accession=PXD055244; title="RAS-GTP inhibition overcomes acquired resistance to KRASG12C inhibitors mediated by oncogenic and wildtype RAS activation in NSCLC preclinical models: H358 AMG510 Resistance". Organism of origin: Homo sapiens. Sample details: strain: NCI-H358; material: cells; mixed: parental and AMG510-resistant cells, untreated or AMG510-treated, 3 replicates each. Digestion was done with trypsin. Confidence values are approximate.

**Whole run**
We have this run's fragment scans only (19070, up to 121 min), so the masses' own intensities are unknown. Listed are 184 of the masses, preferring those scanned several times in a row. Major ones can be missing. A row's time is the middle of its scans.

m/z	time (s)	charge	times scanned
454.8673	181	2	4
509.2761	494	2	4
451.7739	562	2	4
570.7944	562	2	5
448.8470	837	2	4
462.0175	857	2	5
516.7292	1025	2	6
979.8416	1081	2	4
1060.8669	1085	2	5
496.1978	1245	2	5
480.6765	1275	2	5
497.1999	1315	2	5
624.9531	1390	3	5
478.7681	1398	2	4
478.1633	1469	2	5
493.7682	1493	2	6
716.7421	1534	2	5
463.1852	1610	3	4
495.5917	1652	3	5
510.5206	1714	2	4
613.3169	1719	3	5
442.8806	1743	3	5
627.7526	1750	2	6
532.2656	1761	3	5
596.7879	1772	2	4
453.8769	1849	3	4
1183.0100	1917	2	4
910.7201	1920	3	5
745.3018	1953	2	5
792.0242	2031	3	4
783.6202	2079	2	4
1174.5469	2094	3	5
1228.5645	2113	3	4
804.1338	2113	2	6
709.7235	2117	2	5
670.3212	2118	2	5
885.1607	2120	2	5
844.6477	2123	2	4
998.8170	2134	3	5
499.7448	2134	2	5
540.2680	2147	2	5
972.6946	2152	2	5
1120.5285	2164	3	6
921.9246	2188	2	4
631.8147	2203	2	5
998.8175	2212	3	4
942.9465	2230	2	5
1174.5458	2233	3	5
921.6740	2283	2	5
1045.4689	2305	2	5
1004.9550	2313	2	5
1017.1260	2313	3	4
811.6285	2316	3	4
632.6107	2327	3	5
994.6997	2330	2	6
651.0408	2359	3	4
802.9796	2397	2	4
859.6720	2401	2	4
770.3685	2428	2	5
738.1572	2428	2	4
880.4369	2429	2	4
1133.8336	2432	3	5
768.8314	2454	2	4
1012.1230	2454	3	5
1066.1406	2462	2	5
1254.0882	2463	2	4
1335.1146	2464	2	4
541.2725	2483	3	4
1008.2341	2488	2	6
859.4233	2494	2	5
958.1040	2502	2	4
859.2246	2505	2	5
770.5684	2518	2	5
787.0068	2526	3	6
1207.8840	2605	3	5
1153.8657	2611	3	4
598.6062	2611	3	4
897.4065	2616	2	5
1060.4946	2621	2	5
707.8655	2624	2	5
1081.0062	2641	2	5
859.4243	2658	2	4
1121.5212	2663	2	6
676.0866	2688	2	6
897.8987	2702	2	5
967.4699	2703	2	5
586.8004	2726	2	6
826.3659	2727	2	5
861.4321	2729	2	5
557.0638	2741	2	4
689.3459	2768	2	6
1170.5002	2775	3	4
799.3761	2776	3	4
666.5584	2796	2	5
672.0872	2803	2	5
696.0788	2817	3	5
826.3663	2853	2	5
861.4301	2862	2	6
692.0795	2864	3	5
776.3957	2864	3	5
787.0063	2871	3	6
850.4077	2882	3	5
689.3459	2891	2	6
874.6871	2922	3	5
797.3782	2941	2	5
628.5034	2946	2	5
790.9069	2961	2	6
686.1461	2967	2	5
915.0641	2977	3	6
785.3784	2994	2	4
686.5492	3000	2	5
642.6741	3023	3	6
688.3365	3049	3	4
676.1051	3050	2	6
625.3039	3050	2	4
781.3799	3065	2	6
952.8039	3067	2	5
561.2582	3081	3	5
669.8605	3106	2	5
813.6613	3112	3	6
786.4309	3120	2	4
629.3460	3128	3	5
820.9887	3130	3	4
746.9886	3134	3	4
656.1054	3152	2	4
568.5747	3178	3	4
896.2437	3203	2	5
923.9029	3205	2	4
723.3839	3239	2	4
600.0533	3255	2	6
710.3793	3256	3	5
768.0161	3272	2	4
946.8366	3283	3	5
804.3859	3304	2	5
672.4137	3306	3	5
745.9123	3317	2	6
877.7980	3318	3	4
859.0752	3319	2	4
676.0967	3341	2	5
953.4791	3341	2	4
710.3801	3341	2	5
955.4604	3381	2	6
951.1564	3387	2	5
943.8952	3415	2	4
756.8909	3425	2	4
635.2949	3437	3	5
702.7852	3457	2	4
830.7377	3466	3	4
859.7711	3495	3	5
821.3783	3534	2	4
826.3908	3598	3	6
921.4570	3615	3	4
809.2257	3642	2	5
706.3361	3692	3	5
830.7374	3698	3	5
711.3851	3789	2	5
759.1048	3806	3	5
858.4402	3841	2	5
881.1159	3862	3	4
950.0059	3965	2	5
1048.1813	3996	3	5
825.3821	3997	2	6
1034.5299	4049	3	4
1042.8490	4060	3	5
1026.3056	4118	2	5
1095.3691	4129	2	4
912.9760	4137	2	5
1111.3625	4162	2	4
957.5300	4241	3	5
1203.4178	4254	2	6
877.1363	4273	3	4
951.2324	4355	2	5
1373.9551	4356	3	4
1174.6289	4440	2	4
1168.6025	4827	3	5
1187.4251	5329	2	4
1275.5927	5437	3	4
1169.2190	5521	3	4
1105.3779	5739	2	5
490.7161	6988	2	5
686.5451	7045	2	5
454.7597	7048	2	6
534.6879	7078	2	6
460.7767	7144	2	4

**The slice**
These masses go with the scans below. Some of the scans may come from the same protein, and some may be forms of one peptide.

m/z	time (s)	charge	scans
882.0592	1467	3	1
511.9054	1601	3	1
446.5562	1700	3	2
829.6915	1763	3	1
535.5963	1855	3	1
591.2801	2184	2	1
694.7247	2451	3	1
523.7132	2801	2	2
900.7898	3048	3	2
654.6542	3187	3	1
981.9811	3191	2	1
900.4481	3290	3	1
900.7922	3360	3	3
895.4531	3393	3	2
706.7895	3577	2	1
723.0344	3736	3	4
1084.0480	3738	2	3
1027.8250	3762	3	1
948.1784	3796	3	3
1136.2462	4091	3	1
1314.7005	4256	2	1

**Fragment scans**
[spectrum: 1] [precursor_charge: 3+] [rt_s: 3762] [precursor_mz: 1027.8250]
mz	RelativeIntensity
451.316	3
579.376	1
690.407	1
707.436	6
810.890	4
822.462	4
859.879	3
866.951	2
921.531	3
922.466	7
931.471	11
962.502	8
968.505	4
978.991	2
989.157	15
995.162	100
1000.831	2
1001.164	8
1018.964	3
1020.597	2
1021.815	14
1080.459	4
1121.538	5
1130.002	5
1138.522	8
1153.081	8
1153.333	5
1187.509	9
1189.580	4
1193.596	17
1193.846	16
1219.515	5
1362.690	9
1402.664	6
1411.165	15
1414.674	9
Rank 1: [TMTpro]-SSGS[Phospho]GSSVADERVDY[Phospho]VVVDQQK[TMTpro] isolated at M+1
Conf.: very weak, 35%
Also possible: [TMTpro]-SS[Phospho]GSGSSVADERVDY[Phospho]VVVDQQK[TMTpro] isolated at M+1, very weak, 20%; [TMTpro]-S[Phospho]SGSGSSVADERVDY[Phospho]VVVDQQK[TMTpro] isolated at M+1, very weak, 15%; [TMTpro]-SSGSGS[Phospho]SVADERVDY[Phospho]VVVDQQK[TMTpro] isolated at M+1, very weak, 10%
These differ only in where the modification sits.
Protein: GRB2-associated-binding protein 1 (GAB1, Q13480), if the peptide is right
What each peak is, assuming the first:
- 451.32: y1
- 579.38: y2
- 707.44: y3
- 822.46: y4
- 921.53: y5
- 1020.60: y6
- 1362.69: y8
- 866.95: y11^2
- 931.47: y12^2
- 1189.58: y18^2
- 1219.52: b10
- 859.88: b14^2
- 1080.46: b17^2
- 1130.00: b18^2
- 1187.51: b19^2
- 690.41: y3-NH3
- 922.47: y12-H2O^2
- 1121.54: b10-H3PO4
- 810.89: b14-H3PO4^2
- 1138.52: b19-H3PO4^2
- 1021.82: precursor-NH3^3

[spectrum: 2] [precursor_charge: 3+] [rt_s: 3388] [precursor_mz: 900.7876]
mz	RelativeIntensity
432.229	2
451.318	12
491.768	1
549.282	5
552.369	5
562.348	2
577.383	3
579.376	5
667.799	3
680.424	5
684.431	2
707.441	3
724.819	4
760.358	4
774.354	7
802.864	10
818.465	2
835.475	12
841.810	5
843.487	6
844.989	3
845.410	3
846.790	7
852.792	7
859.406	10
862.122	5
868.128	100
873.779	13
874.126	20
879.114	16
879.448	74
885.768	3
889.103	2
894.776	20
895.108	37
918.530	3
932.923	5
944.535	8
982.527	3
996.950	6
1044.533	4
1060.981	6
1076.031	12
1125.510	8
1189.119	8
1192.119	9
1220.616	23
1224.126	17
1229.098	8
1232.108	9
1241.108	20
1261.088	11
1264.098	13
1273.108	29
Rank 1: [TMTpro]-EDSARVY[Phospho]ENVGLM[Oxidation]QQQK[TMTpro] isolated at M+1
Conf.: strong, 95%
Protein: Tyrosine-protein phosphatase non-receptor type 11 (PTPN11, Q06124)
What each peak is:
- 451.32: y1
- 579.38: y2
- 707.44: y3
- 982.53: y5
- 491.77: y5^2
- 1076.03: y15^2
- 549.28: b2
- 432.23: b5^2
- 667.80: b8^2
- 724.82: b9^2
- 774.35: b10^2
- 802.86: b11^2
- 859.41: b12^2
- 932.92: b13^2
- 996.95: b14^2
- 1060.98: b15^2
- 562.35: y2-NH3
- 818.47: y4-NH3
- 918.53: y5-CH4SO
- 879.11: precursor-CH4SO^3
- 894.78: precursor-NH3^3
- 879.45: precursor-CH4SO^3 13C
- 895.11: precursor-NH3^3 13C

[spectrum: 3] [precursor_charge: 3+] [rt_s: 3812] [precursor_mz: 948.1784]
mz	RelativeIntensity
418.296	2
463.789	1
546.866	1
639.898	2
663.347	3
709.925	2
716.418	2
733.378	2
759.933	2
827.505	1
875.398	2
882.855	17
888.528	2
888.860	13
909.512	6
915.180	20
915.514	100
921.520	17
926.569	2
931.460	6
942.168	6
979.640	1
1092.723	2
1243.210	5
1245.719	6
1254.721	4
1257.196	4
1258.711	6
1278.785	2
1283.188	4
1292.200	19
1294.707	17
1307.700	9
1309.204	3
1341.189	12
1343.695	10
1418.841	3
Rank 1: [TMTpro]-IEK[TMTpro]IGEGT[Phospho]Y[Phospho]GVVYK[TMTpro]GR isolated at M+1
Conf.: strong, 90%
Protein: Cyclin-dependent kinase 1 (CDK1, P06493)
What each peak is:
- 827.51: y4
- 926.57: y5
- 463.79: y5^2
- 663.35: y8^2
- 875.40: y12^2
- 418.30: b1
- 979.64: b3
- 1092.72: b4
- 546.87: b4^2
- 1278.79: b6
- 639.90: b6^2
- 733.38: y10-H3PO4^2
- 1418.84: b8-H3PO4
- 709.93: b8-H3PO4^2
- 915.18: precursor-H3PO4^3
- 942.17: precursor-NH3^3
- 915.51: precursor-H3PO4^3 13C

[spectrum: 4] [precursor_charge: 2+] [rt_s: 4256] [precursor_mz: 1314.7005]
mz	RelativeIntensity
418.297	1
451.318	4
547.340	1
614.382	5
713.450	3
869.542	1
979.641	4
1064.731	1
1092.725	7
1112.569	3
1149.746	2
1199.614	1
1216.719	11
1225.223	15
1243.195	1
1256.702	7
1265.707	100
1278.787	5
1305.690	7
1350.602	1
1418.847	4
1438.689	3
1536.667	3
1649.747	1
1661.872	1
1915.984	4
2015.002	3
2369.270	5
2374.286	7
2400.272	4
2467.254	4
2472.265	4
Rank 1: [TMTpro]-IEK[TMTpro]IGEGT[Phospho]Y[Phospho]GVVYK[TMTpro]
Conf.: very strong, 99%
Protein: Cyclin-dependent kinase 1 (CDK1, P06493)
What each peak is:
- 451.32: y1
- 614.38: y2
- 713.45: y3
- 869.54: y5
- 1112.57: y6
- 1350.60: y8
- 1536.67: y10
- 1649.75: y11
- 418.30: b1
- 547.34: b2
- 979.64: b3
- 1092.73: b4
- 1149.75: b5
- 1278.79: b6
- 2015.00: b12
- 1438.69: y10-H3PO4
- 1418.85: b8-H3PO4
- 1661.87: b9-H3PO4
- 1064.73: a4
- 1265.71: precursor-H3PO4^2
- 1305.69: precursor-H2O^2

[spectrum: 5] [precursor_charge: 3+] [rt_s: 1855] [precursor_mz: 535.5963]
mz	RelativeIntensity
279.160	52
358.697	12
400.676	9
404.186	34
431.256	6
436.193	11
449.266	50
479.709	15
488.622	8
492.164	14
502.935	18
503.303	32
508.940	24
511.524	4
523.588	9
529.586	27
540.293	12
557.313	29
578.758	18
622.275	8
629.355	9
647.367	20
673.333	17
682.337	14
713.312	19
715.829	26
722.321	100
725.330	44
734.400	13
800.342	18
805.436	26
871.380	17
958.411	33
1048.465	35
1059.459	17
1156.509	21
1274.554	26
Rank 1: [TMTpro]-GSPTSAY[Phospho]PERR
Conf.: very strong, 99%
Protein: Protein FAM83H (FAM83H, Q6ZRV2)
What each peak is:
- 557.31: y4
- 279.16: y4^2
- 800.34: y5
- 400.68: y5^2
- 871.38: y6
- 436.19: y6^2
- 958.41: y7
- 479.71: y7^2
- 1059.46: y8
- 1156.51: y9
- 578.76: y9^2
- 622.28: y10^2
- 449.27: b2
- 647.37: b4
- 734.40: b5
- 805.44: b6
- 1048.47: b7
- 1274.55: b9
- 715.83: b10^2
- 431.26: b2-H2O
- 629.36: b4-H2O
- 502.94: precursor-H3PO4^3
- 529.59: precursor-H2O^3

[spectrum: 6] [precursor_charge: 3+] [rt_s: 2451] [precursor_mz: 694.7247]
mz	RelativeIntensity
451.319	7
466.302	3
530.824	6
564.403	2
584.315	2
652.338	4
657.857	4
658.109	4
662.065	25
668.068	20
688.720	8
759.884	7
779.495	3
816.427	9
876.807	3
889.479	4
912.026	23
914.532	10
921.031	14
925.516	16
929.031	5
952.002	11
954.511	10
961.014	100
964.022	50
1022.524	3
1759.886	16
Rank 1: [TMTpro]-K[TMTpro]GHEY[Phospho]TNIK[TMTpro]
Conf.: very strong, 99%
Protein: Tyrosine-protein phosphatase non-receptor type 11 (PTPN11, Q06124)
What each peak is:
- 451.32: y1
- 564.40: y2
- 779.50: y4
- 1022.52: y5
- 466.30: b3^2
- 530.82: b4^2
- 652.34: b5^2
- 759.88: b7^2
- 816.43: b8^2
- 662.07: precursor-H3PO4^3
- 688.72: precursor-H2O^3

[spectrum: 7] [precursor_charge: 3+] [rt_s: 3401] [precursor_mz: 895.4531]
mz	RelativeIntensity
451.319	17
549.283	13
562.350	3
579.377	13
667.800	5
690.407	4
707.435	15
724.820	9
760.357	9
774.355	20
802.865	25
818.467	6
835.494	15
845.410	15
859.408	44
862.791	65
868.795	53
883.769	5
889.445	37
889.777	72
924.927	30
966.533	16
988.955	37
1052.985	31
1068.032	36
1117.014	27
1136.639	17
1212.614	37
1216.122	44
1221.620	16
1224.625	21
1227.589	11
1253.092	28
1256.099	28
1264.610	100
Rank 1: [TMTpro]-EDSARVY[Phospho]ENVGLMQQQK[TMTpro] isolated at M+1
Conf.: very strong, 99%
Protein: Tyrosine-protein phosphatase non-receptor type 11 (PTPN11, Q06124)
What each peak is:
- 451.32: y1
- 579.38: y2
- 707.44: y3
- 835.49: y4
- 966.53: y5
- 1136.64: y7
- 1068.03: y15^2
- 549.28: b2
- 667.80: b8^2
- 724.82: b9^2
- 774.36: b10^2
- 802.87: b11^2
- 859.41: b12^2
- 924.93: b13^2
- 988.96: b14^2
- 1052.99: b15^2
- 1117.01: b16^2
- 562.35: y2-NH3
- 690.41: y3-NH3
- 818.47: y4-NH3
- 889.45: precursor-NH3^3
- 889.78: precursor-NH3^3 13C

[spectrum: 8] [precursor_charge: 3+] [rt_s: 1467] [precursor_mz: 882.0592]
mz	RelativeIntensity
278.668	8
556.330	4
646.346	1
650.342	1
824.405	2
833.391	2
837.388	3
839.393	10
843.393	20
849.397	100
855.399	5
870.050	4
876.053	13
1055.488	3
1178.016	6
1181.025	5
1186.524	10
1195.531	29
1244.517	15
Rank 1: [TMTpro]-SSGNSSSSGSGSGSTSAGSSS[Phospho]PGARR isolated at M+1
Conf.: very weak, 25%
Also possible: [TMTpro]-SSGNSSSSGSGSGSTSAGS[Phospho]SSPGARR isolated at M+1, very weak, 5%; [TMTpro]-SSGNSSSSGSGSGSTS[Phospho]AGSSSPGARR isolated at M+1, very weak, 5%
These differ only in where the modification sits.
Protein: Aspartyl/asparaginyl beta-hydroxylase (ASPH, Q12797), if the peptide is right
What each peak is, assuming the first:
- 556.33: y5
- 278.67: y5^2
- 650.34: b4
- 824.41: b6
- 1055.49: b9
- 876.05: precursor-NH3^3

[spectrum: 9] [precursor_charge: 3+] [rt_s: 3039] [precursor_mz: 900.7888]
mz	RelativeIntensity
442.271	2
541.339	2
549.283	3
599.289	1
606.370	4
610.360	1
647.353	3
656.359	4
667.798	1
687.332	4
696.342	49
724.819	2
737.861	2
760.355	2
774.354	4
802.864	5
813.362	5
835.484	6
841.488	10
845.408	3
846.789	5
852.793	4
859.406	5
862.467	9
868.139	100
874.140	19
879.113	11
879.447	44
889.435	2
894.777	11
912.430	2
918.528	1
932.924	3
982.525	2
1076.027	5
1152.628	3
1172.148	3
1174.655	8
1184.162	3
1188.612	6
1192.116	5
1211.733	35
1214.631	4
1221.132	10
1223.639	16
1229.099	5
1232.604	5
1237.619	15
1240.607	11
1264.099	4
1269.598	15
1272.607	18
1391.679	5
Rank 1: [TMTpro]-EDSARVY[Phospho]ENVGLM[Oxidation]QQQK[TMTpro] isolated at M+1
Conf.: weak, 55%
Protein: Tyrosine-protein phosphatase non-receptor type 11 (PTPN11, Q06124), if the peptide is right
What each peak is:
- 835.48: y4
- 982.53: y5
- 1152.63: y7
- 1076.03: y15^2
- 549.28: b2
- 667.80: b8^2
- 724.82: b9^2
- 774.35: b10^2
- 802.86: b11^2
- 859.41: b12^2
- 932.92: b13^2
- 918.53: y5-CH4SO
- 879.11: precursor-CH4SO^3
- 894.78: precursor-NH3^3
- 879.45: precursor-CH4SO^3 13C

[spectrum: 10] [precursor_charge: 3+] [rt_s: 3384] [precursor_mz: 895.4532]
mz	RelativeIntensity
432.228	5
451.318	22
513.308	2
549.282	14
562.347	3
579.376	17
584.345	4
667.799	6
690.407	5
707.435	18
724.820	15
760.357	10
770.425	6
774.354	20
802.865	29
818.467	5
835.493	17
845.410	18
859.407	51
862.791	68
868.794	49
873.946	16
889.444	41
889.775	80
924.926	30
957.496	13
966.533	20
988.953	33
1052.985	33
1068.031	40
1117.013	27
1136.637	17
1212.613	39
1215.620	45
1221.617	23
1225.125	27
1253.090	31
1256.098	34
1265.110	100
Rank 1: [TMTpro]-EDSARVY[Phospho]ENVGLMQQQK[TMTpro] isolated at M+1
Conf.: very strong, 99%
Protein: Tyrosine-protein phosphatase non-receptor type 11 (PTPN11, Q06124)
What each peak is:
- 451.32: y1
- 579.38: y2
- 707.44: y3
- 835.49: y4
- 966.53: y5
- 1136.64: y7
- 1068.03: y15^2
- 549.28: b2
- 432.23: b5^2
- 667.80: b8^2
- 724.82: b9^2
- 774.35: b10^2
- 802.87: b11^2
- 859.41: b12^2
- 924.93: b13^2
- 988.95: b14^2
- 1052.99: b15^2
- 1117.01: b16^2
- 562.35: y2-NH3
- 690.41: y3-NH3
- 818.47: y4-NH3
- 889.44: precursor-NH3^3
- 889.78: precursor-NH3^3 13C

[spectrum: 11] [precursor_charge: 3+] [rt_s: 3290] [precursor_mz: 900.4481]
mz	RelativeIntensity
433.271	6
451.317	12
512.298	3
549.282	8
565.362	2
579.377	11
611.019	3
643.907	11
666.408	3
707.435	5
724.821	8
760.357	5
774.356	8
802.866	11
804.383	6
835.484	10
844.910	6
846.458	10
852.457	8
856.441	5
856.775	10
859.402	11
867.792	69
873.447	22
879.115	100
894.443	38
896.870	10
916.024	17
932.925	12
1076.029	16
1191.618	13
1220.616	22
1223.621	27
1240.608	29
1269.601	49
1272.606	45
Rank 1: [TMTpro]-EDSARVY[Phospho]ENVGLM[Oxidation]QQQK[TMTpro]
Conf.: very strong, 98%
Protein: Tyrosine-protein phosphatase non-receptor type 11 (PTPN11, Q06124)
What each peak is:
- 451.32: y1
- 579.38: y2
- 707.44: y3
- 1076.03: y15^2
- 549.28: b2
- 724.82: b9^2
- 774.36: b10^2
- 802.87: b11^2
- 859.40: b12^2
- 932.93: b13^2
- 867.79: precursor-H3PO4^3
- 879.12: precursor-CH4SO^3
- 894.44: precursor-H2O^3

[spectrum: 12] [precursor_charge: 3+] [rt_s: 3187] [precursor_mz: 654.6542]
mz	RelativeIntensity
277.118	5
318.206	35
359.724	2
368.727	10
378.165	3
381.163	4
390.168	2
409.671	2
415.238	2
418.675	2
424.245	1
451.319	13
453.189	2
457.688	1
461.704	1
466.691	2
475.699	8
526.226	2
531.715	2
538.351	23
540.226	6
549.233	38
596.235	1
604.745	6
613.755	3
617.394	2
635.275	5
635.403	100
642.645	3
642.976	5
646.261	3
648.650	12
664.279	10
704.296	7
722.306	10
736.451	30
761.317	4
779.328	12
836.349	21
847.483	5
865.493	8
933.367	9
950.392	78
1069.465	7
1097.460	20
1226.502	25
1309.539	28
Rank 1: [TMTpro]-Y[Phospho]SSGGNFETPSK[TMTpro]
Conf.: very strong, 99%
Protein: Occludin (OCLN, Q16625)
What each peak is:
- 451.32: y1
- 538.35: y2
- 635.40: y3
- 318.21: y3^2
- 736.45: y4
- 368.73: y4^2
- 865.49: y5
- 635.28: b2
- 722.31: b3
- 779.33: b4
- 836.35: b5
- 950.39: b6
- 1097.46: b7
- 1226.50: b8
- 617.39: y3-H2O
- 359.72: y4-H2O^2
- 847.48: y5-H2O
- 424.25: y5-H2O^2
- 704.30: b3-H2O
- 761.32: b4-H2O
- 933.37: b6-NH3
- 1309.54: b9-H2O
- 1069.47: a7
- 648.65: precursor-H2O^3
- 277.12: internal-FE
- 378.17: internal-FET

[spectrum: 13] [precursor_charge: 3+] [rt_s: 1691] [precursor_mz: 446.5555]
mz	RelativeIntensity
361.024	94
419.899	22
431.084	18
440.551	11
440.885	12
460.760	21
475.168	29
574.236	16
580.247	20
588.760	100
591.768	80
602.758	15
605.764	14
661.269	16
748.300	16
Rank 1: [TMTpro]-RESSVGY[Phospho]R
Conf.: very strong, 99%
Protein: Ras and Rab interactor 1 (RIN1, Q13671)
What each peak is:
- 475.17: y3
- 574.24: y4
- 661.27: y5
- 748.30: y6
- 460.76: b6^2
- 440.55: precursor-H2O^3
- 440.89: precursor-NH3^3

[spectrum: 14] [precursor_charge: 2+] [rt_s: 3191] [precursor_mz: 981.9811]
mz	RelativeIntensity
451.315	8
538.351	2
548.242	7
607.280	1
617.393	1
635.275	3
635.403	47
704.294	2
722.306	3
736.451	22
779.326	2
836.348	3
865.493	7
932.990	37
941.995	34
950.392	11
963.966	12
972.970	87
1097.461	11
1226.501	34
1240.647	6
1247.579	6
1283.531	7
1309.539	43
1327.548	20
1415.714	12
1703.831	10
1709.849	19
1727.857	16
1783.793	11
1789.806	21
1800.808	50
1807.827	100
Rank 1: [TMTpro]-Y[Phospho]SSGGNFETPSK[TMTpro] isolated at M+1
Conf.: very strong, 99%
Protein: Occludin (OCLN, Q16625)
What each peak is:
- 451.32: y1
- 538.35: y2
- 635.40: y3
- 736.45: y4
- 865.49: y5
- 1240.65: y9
- 548.24: b1
- 635.28: b2
- 722.31: b3
- 779.33: b4
- 836.35: b5
- 950.39: b6
- 1097.46: b7
- 1226.50: b8
- 1327.55: b9
- 617.39: y3-H2O
- 704.29: b3-H2O
- 1309.54: b9-H2O
- 607.28: a2
- 972.97: precursor-NH3^2

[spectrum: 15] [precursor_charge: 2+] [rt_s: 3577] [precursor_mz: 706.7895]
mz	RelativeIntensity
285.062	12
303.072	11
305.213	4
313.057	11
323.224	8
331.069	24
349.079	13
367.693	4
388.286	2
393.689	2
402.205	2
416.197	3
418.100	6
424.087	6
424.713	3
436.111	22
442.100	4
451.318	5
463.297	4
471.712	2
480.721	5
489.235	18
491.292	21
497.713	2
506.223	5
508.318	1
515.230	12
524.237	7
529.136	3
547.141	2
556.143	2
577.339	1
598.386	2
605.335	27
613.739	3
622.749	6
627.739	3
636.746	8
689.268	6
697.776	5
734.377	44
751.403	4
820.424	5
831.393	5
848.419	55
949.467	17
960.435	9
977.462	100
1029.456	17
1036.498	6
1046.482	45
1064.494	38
Rank 1: [TMTpro]-WNENESY[Phospho]S
Conf.: very strong, 99%
Protein: Integrin alpha-6 (ITGA6, P23229)
What each peak is:
- 349.08: y2
- 436.11: y3
- 491.29: b1
- 605.34: b2
- 734.38: b3
- 848.42: b4
- 977.46: b5
- 1064.49: b6
- 331.07: y2-H2O
- 418.10: y3-H2O
- 547.14: y4-H2O
- 831.39: b4-NH3
- 960.44: b5-NH3
- 1046.48: b6-H2O
- 463.30: a1
- 577.34: a2
- 820.42: a4
- 949.47: a5
- 1036.50: a6
- 697.78: precursor-H2O^2
- 305.21: cleaved tag

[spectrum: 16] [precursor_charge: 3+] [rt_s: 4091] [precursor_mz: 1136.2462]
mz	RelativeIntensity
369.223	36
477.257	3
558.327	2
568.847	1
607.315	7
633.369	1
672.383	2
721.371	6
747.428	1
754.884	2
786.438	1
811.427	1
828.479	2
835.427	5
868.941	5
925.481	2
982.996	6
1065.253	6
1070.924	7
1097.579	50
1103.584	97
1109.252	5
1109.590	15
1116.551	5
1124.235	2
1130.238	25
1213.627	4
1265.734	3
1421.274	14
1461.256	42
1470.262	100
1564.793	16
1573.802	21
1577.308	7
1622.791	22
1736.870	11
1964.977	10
Rank 1: [TMTpro]-GDK[TMTpro]QVEY[Phospho]LDLDLDSGK[TMTpro]ST[Phospho]PPR isolated at M+1
Conf.: strong, 90%
Protein: GRB2-associated-binding protein 1 (GAB1, Q13480)
What each peak is:
- 369.22: y3
- 1213.63: y8
- 607.32: y8^2
- 721.37: y10^2
- 835.43: y12^2
- 477.26: b2
- 568.85: b5^2
- 1265.73: b6
- 633.37: b6^2
- 754.88: b7^2
- 811.43: b8^2
- 1736.87: b9
- 868.94: b9^2
- 925.48: b10^2
- 1964.98: b11
- 983.00: b11^2
- 558.33: y8-H3PO4^2
- 672.38: y10-H3PO4^2
- 786.44: y12-H3PO4^2
- 1470.26: b18-H3PO4^2
- 1130.24: precursor-NH3^3

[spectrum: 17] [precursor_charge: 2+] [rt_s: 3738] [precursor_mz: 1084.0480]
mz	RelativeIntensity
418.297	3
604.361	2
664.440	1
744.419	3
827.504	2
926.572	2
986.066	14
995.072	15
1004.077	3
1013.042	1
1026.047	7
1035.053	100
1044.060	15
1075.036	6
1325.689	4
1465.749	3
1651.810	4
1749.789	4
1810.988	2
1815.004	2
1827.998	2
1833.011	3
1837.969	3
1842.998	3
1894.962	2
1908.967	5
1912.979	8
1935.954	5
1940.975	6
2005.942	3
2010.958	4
Rank 1: [TMTpro]-IGEGT[Phospho]Y[Phospho]GVVYK[TMTpro]GR
Conf.: very strong, 99%
Protein: Cyclin-dependent kinase 1 (CDK1, P06493)
What each peak is:
- 664.44: y3
- 827.50: y4
- 926.57: y5
- 1325.69: y8
- 1749.79: y12
- 418.30: b1
- 604.36: b3
- 1935.95: b11
- 1465.75: y10-H3PO4
- 1651.81: y12-H3PO4
- 744.42: b5-H3PO4
- 1837.97: b11-H3PO4
- 1035.05: precursor-H3PO4^2
- 1075.04: precursor-H2O^2

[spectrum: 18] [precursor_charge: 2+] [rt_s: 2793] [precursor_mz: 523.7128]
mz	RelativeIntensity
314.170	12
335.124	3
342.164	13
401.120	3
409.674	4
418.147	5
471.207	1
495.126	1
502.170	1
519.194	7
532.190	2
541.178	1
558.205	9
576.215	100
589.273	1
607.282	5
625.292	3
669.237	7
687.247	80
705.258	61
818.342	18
Rank 1: [Acetyl]-GEIEGTY[Phospho]R
Conf.: very strong, 99%
Protein: FERM, ARHGEF and pleckstrin domain-containing protein 2 (FARP2, O94887)
What each peak is:
- 418.15: y2
- 519.19: y3
- 576.22: y4
- 705.26: y5
- 818.34: y6
- 409.67: y6^2
- 342.16: b3
- 471.21: b4
- 401.12: y2-NH3
- 502.17: y3-NH3
- 558.21: y4-H2O
- 687.25: y5-H2O
- 314.17: a3

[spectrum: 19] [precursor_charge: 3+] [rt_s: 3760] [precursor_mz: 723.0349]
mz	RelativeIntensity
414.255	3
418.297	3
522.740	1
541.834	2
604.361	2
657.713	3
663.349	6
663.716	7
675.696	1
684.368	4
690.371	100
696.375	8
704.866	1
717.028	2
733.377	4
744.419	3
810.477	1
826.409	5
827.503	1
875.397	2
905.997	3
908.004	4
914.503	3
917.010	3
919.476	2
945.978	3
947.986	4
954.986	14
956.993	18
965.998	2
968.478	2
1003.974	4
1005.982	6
The same neutral mass as scan 17, at another charge and at about the same time. Recurring here: that scan's b1, b3 and y4.
Rank 1: [TMTpro]-IGEGT[Phospho]Y[Phospho]GVVYK[TMTpro]GR
Conf.: very strong, 99%
Protein: Cyclin-dependent kinase 1 (CDK1, P06493)
What each peak is:
- 827.50: y4
- 414.26: y4^2
- 541.83: y7^2
- 663.35: y8^2
- 875.40: y12^2
- 418.30: b1
- 604.36: b3
- 968.48: b11^2
- 810.48: y4-NH3
- 704.87: y9-H3PO4^2
- 733.38: y10-H3PO4^2
- 826.41: y12-H3PO4^2
- 744.42: b5-H3PO4
- 690.37: precursor-H3PO4^3
- 717.03: precursor-H2O^3

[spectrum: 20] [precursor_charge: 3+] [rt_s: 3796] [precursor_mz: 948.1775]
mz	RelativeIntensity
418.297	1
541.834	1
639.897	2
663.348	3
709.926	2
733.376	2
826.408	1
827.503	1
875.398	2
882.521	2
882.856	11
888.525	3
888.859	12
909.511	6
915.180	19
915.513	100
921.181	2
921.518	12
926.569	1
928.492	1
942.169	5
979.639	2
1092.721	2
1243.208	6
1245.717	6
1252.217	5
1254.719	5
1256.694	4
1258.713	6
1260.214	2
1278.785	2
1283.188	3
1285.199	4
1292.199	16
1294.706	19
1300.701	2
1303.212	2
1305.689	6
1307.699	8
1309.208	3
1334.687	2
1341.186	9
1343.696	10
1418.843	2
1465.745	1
Rank 1: [TMTpro]-IEK[TMTpro]IGEGT[Phospho]Y[Phospho]GVVYK[TMTpro]GR isolated at M+1
Conf.: very strong, 99%
Protein: Cyclin-dependent kinase 1 (CDK1, P06493)
What each peak is:
- 827.50: y4
- 926.57: y5
- 541.83: y7^2
- 663.35: y8^2
- 875.40: y12^2
- 418.30: b1
- 979.64: b3
- 1092.72: b4
- 1278.79: b6
- 639.90: b6^2
- 1305.69: b14^2
- 1465.75: y10-H3PO4
- 733.38: y10-H3PO4^2
- 826.41: y12-H3PO4^2
- 1418.84: b8-H3PO4
- 709.93: b8-H3PO4^2
- 1256.69: b14-H3PO4^2
- 915.18: precursor-H3PO4^3
- 942.17: precursor-NH3^3
- 915.51: precursor-H3PO4^3 13C

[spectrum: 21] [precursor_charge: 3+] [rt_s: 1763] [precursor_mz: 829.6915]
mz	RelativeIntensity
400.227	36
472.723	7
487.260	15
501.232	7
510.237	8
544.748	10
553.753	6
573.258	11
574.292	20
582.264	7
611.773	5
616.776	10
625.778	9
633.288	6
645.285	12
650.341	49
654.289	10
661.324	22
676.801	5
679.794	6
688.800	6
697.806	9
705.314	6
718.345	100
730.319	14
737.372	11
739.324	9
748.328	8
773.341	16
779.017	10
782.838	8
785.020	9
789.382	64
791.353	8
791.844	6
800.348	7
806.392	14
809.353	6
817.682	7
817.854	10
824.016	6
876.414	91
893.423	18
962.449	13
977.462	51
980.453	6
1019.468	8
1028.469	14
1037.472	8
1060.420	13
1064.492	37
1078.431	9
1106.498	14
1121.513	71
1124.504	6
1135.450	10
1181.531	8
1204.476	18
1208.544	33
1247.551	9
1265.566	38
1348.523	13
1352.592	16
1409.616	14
Rank 1: [TMTpro]-SSGNSS[Phospho]SSGSGSGSTSAGSSSPGAR
Conf.: strong, 85%
Also possible: [TMTpro]-SSGNS[Phospho]SSSGSGSGSTSAGSSSPGAR, very weak, 5%; [TMTpro]-SSGNSSS[Phospho]SGSGSGSTSAGSSSPGAR, very weak, 5%
These differ only in where the modification sits.
Protein: Aspartyl/asparaginyl beta-hydroxylase (ASPH, Q12797)
What each peak is, assuming the first:
- 400.23: y4
- 487.26: y5
- 574.29: y6
- 661.32: y7
- 718.35: y8
- 789.38: y9
- 876.41: y10
- 977.46: y11
- 1064.49: y12
- 1121.51: y13
- 1208.54: y14
- 1265.57: y15
- 633.29: y15^2
- 1352.59: y16
- 676.80: y16^2
- 1409.62: y17
- 705.31: y17^2
- 650.34: b4
- 737.37: b5
- 1078.43: b8
- 1135.45: b9
- 1247.55: y15-H2O
- 806.39: b6-H3PO4
- 893.42: b7-H3PO4
- 980.45: b8-H3PO4
- 1060.42: b8-H2O
- 1037.47: b9-H3PO4
- 1124.50: b10-H3PO4
- 1204.48: b10-H2O
- 1181.53: b11-H3PO4
- 1348.52: b12-H2O
- 824.02: precursor-NH3^3

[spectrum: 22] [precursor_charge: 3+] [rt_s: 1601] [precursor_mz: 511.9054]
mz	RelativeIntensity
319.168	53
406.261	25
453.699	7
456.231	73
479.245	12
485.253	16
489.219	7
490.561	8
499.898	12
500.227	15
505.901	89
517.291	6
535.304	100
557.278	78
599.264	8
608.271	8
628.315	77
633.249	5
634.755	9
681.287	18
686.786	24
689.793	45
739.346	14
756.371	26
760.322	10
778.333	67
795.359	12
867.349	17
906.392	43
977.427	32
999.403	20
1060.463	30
Rank 1: [TMTpro]-TEY[Phospho]QATHGSR
Conf.: very strong, 99%
Protein: Band 4.1-like protein 4B (EPB41L4B, Q9H329)
What each peak is:
- 319.17: y3
- 456.23: y4
- 557.28: y5
- 628.32: y6
- 756.37: y7
- 999.40: y8
- 406.26: b1
- 535.30: b2
- 778.33: b3
- 906.39: b4
- 977.43: b5
- 608.27: b7^2
- 739.35: y7-NH3
- 517.29: b2-H2O
- 760.32: b3-H2O
- 1060.46: b6-H2O
- 599.26: b7-H2O^2
- 479.25: precursor-H3PO4^3
- 505.90: precursor-H2O^3

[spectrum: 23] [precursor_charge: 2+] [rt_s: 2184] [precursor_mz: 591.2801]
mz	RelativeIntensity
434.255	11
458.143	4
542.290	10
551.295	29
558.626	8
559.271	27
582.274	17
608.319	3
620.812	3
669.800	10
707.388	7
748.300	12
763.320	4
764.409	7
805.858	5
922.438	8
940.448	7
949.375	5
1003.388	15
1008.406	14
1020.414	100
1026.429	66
Rank 1: [TMTpro]-ESSVGY[Phospho]R
Conf.: very strong, 99%
Protein: Ras and Rab interactor 1 (RIN1, Q13671)
What each peak is:
- 748.30: y6
- 434.26: b1
- 608.32: b3
- 707.39: b4
- 764.41: b5
- 458.14: y3-NH3
- 542.29: precursor-H3PO4^2
- 582.27: precursor-H2O^2

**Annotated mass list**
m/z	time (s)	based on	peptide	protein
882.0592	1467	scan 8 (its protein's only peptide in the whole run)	[TMTpro]-SSGNSSSSGSGSGSTSAGSSS[Phospho]PGARR isolated at M+1 (only a guess)	ASPH, if the peptide is right (rests on one peptide)
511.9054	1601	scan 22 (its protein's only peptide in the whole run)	[TMTpro]-TEY[Phospho]QATHGSR	EPB41L4B (rests on one peptide)
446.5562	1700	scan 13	[TMTpro]-RESSVGY[Phospho]R	RIN1
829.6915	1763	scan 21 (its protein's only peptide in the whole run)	[TMTpro]-SSGNSS[Phospho]SSGSGSGSTSAGSSSPGAR (site uncertain)	ASPH (rests on one peptide)
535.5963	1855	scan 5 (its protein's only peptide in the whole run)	[TMTpro]-GSPTSAY[Phospho]PERR	FAM83H (rests on one peptide)
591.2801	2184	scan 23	[TMTpro]-ESSVGY[Phospho]R	RIN1
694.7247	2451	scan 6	[TMTpro]-K[TMTpro]GHEY[Phospho]TNIK[TMTpro]	PTPN11
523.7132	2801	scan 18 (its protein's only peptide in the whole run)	[Acetyl]-GEIEGTY[Phospho]R	FARP2 (rests on one peptide)
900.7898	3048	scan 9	[TMTpro]-EDSARVY[Phospho]ENVGLM[Oxidation]QQQK[TMTpro] isolated at M+1 (uncertain)	PTPN11, if the peptide is right
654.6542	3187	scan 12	[TMTpro]-Y[Phospho]SSGGNFETPSK[TMTpro]	OCLN
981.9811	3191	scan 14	[TMTpro]-Y[Phospho]SSGGNFETPSK[TMTpro] isolated at M+1	OCLN
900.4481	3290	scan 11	[TMTpro]-EDSARVY[Phospho]ENVGLM[Oxidation]QQQK[TMTpro]	PTPN11
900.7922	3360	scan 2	[TMTpro]-EDSARVY[Phospho]ENVGLM[Oxidation]QQQK[TMTpro] isolated at M+1	PTPN11
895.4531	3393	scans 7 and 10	[TMTpro]-EDSARVY[Phospho]ENVGLMQQQK[TMTpro] isolated at M+1	PTPN11
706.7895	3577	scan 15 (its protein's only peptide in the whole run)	[TMTpro]-WNENESY[Phospho]S	ITGA6 (rests on one peptide)
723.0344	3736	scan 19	[TMTpro]-IGEGT[Phospho]Y[Phospho]GVVYK[TMTpro]GR	CDK1
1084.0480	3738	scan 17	[TMTpro]-IGEGT[Phospho]Y[Phospho]GVVYK[TMTpro]GR	CDK1
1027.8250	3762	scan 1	[TMTpro]-SSGS[Phospho]GSSVADERVDY[Phospho]VVVDQQK[TMTpro] isolated at M+1 (only a guess)	GAB1, if the peptide is right
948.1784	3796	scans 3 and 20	[TMTpro]-IEK[TMTpro]IGEGT[Phospho]Y[Phospho]GVVYK[TMTpro]GR isolated at M+1	CDK1
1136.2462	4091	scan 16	[TMTpro]-GDK[TMTpro]QVEY[Phospho]LDLDLDSGK[TMTpro]ST[Phospho]PPR isolated at M+1	GAB1
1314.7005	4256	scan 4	[TMTpro]-IEK[TMTpro]IGEGT[Phospho]Y[Phospho]GVVYK[TMTpro]	CDK1

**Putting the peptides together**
- Scans 2, 6, 7, 10 and 11: 2 peptides of Tyrosine-protein phosphatase non-receptor type 11 (PTPN11, Q06124). These scans cover residues 538-546 and 574-590 of its 593 residues. Scan 9 may belong here too.
- Scans 3, 4, 17, 19 and 20: 3 peptides of Cyclin-dependent kinase 1 (CDK1, P06493). These scans cover residues 7-22 of its 297 residues.
- Scans 13 and 23: 2 peptides of Ras and Rab interactor 1 (RIN1, Q13671). These scans cover residues 289-296 of its 783 residues.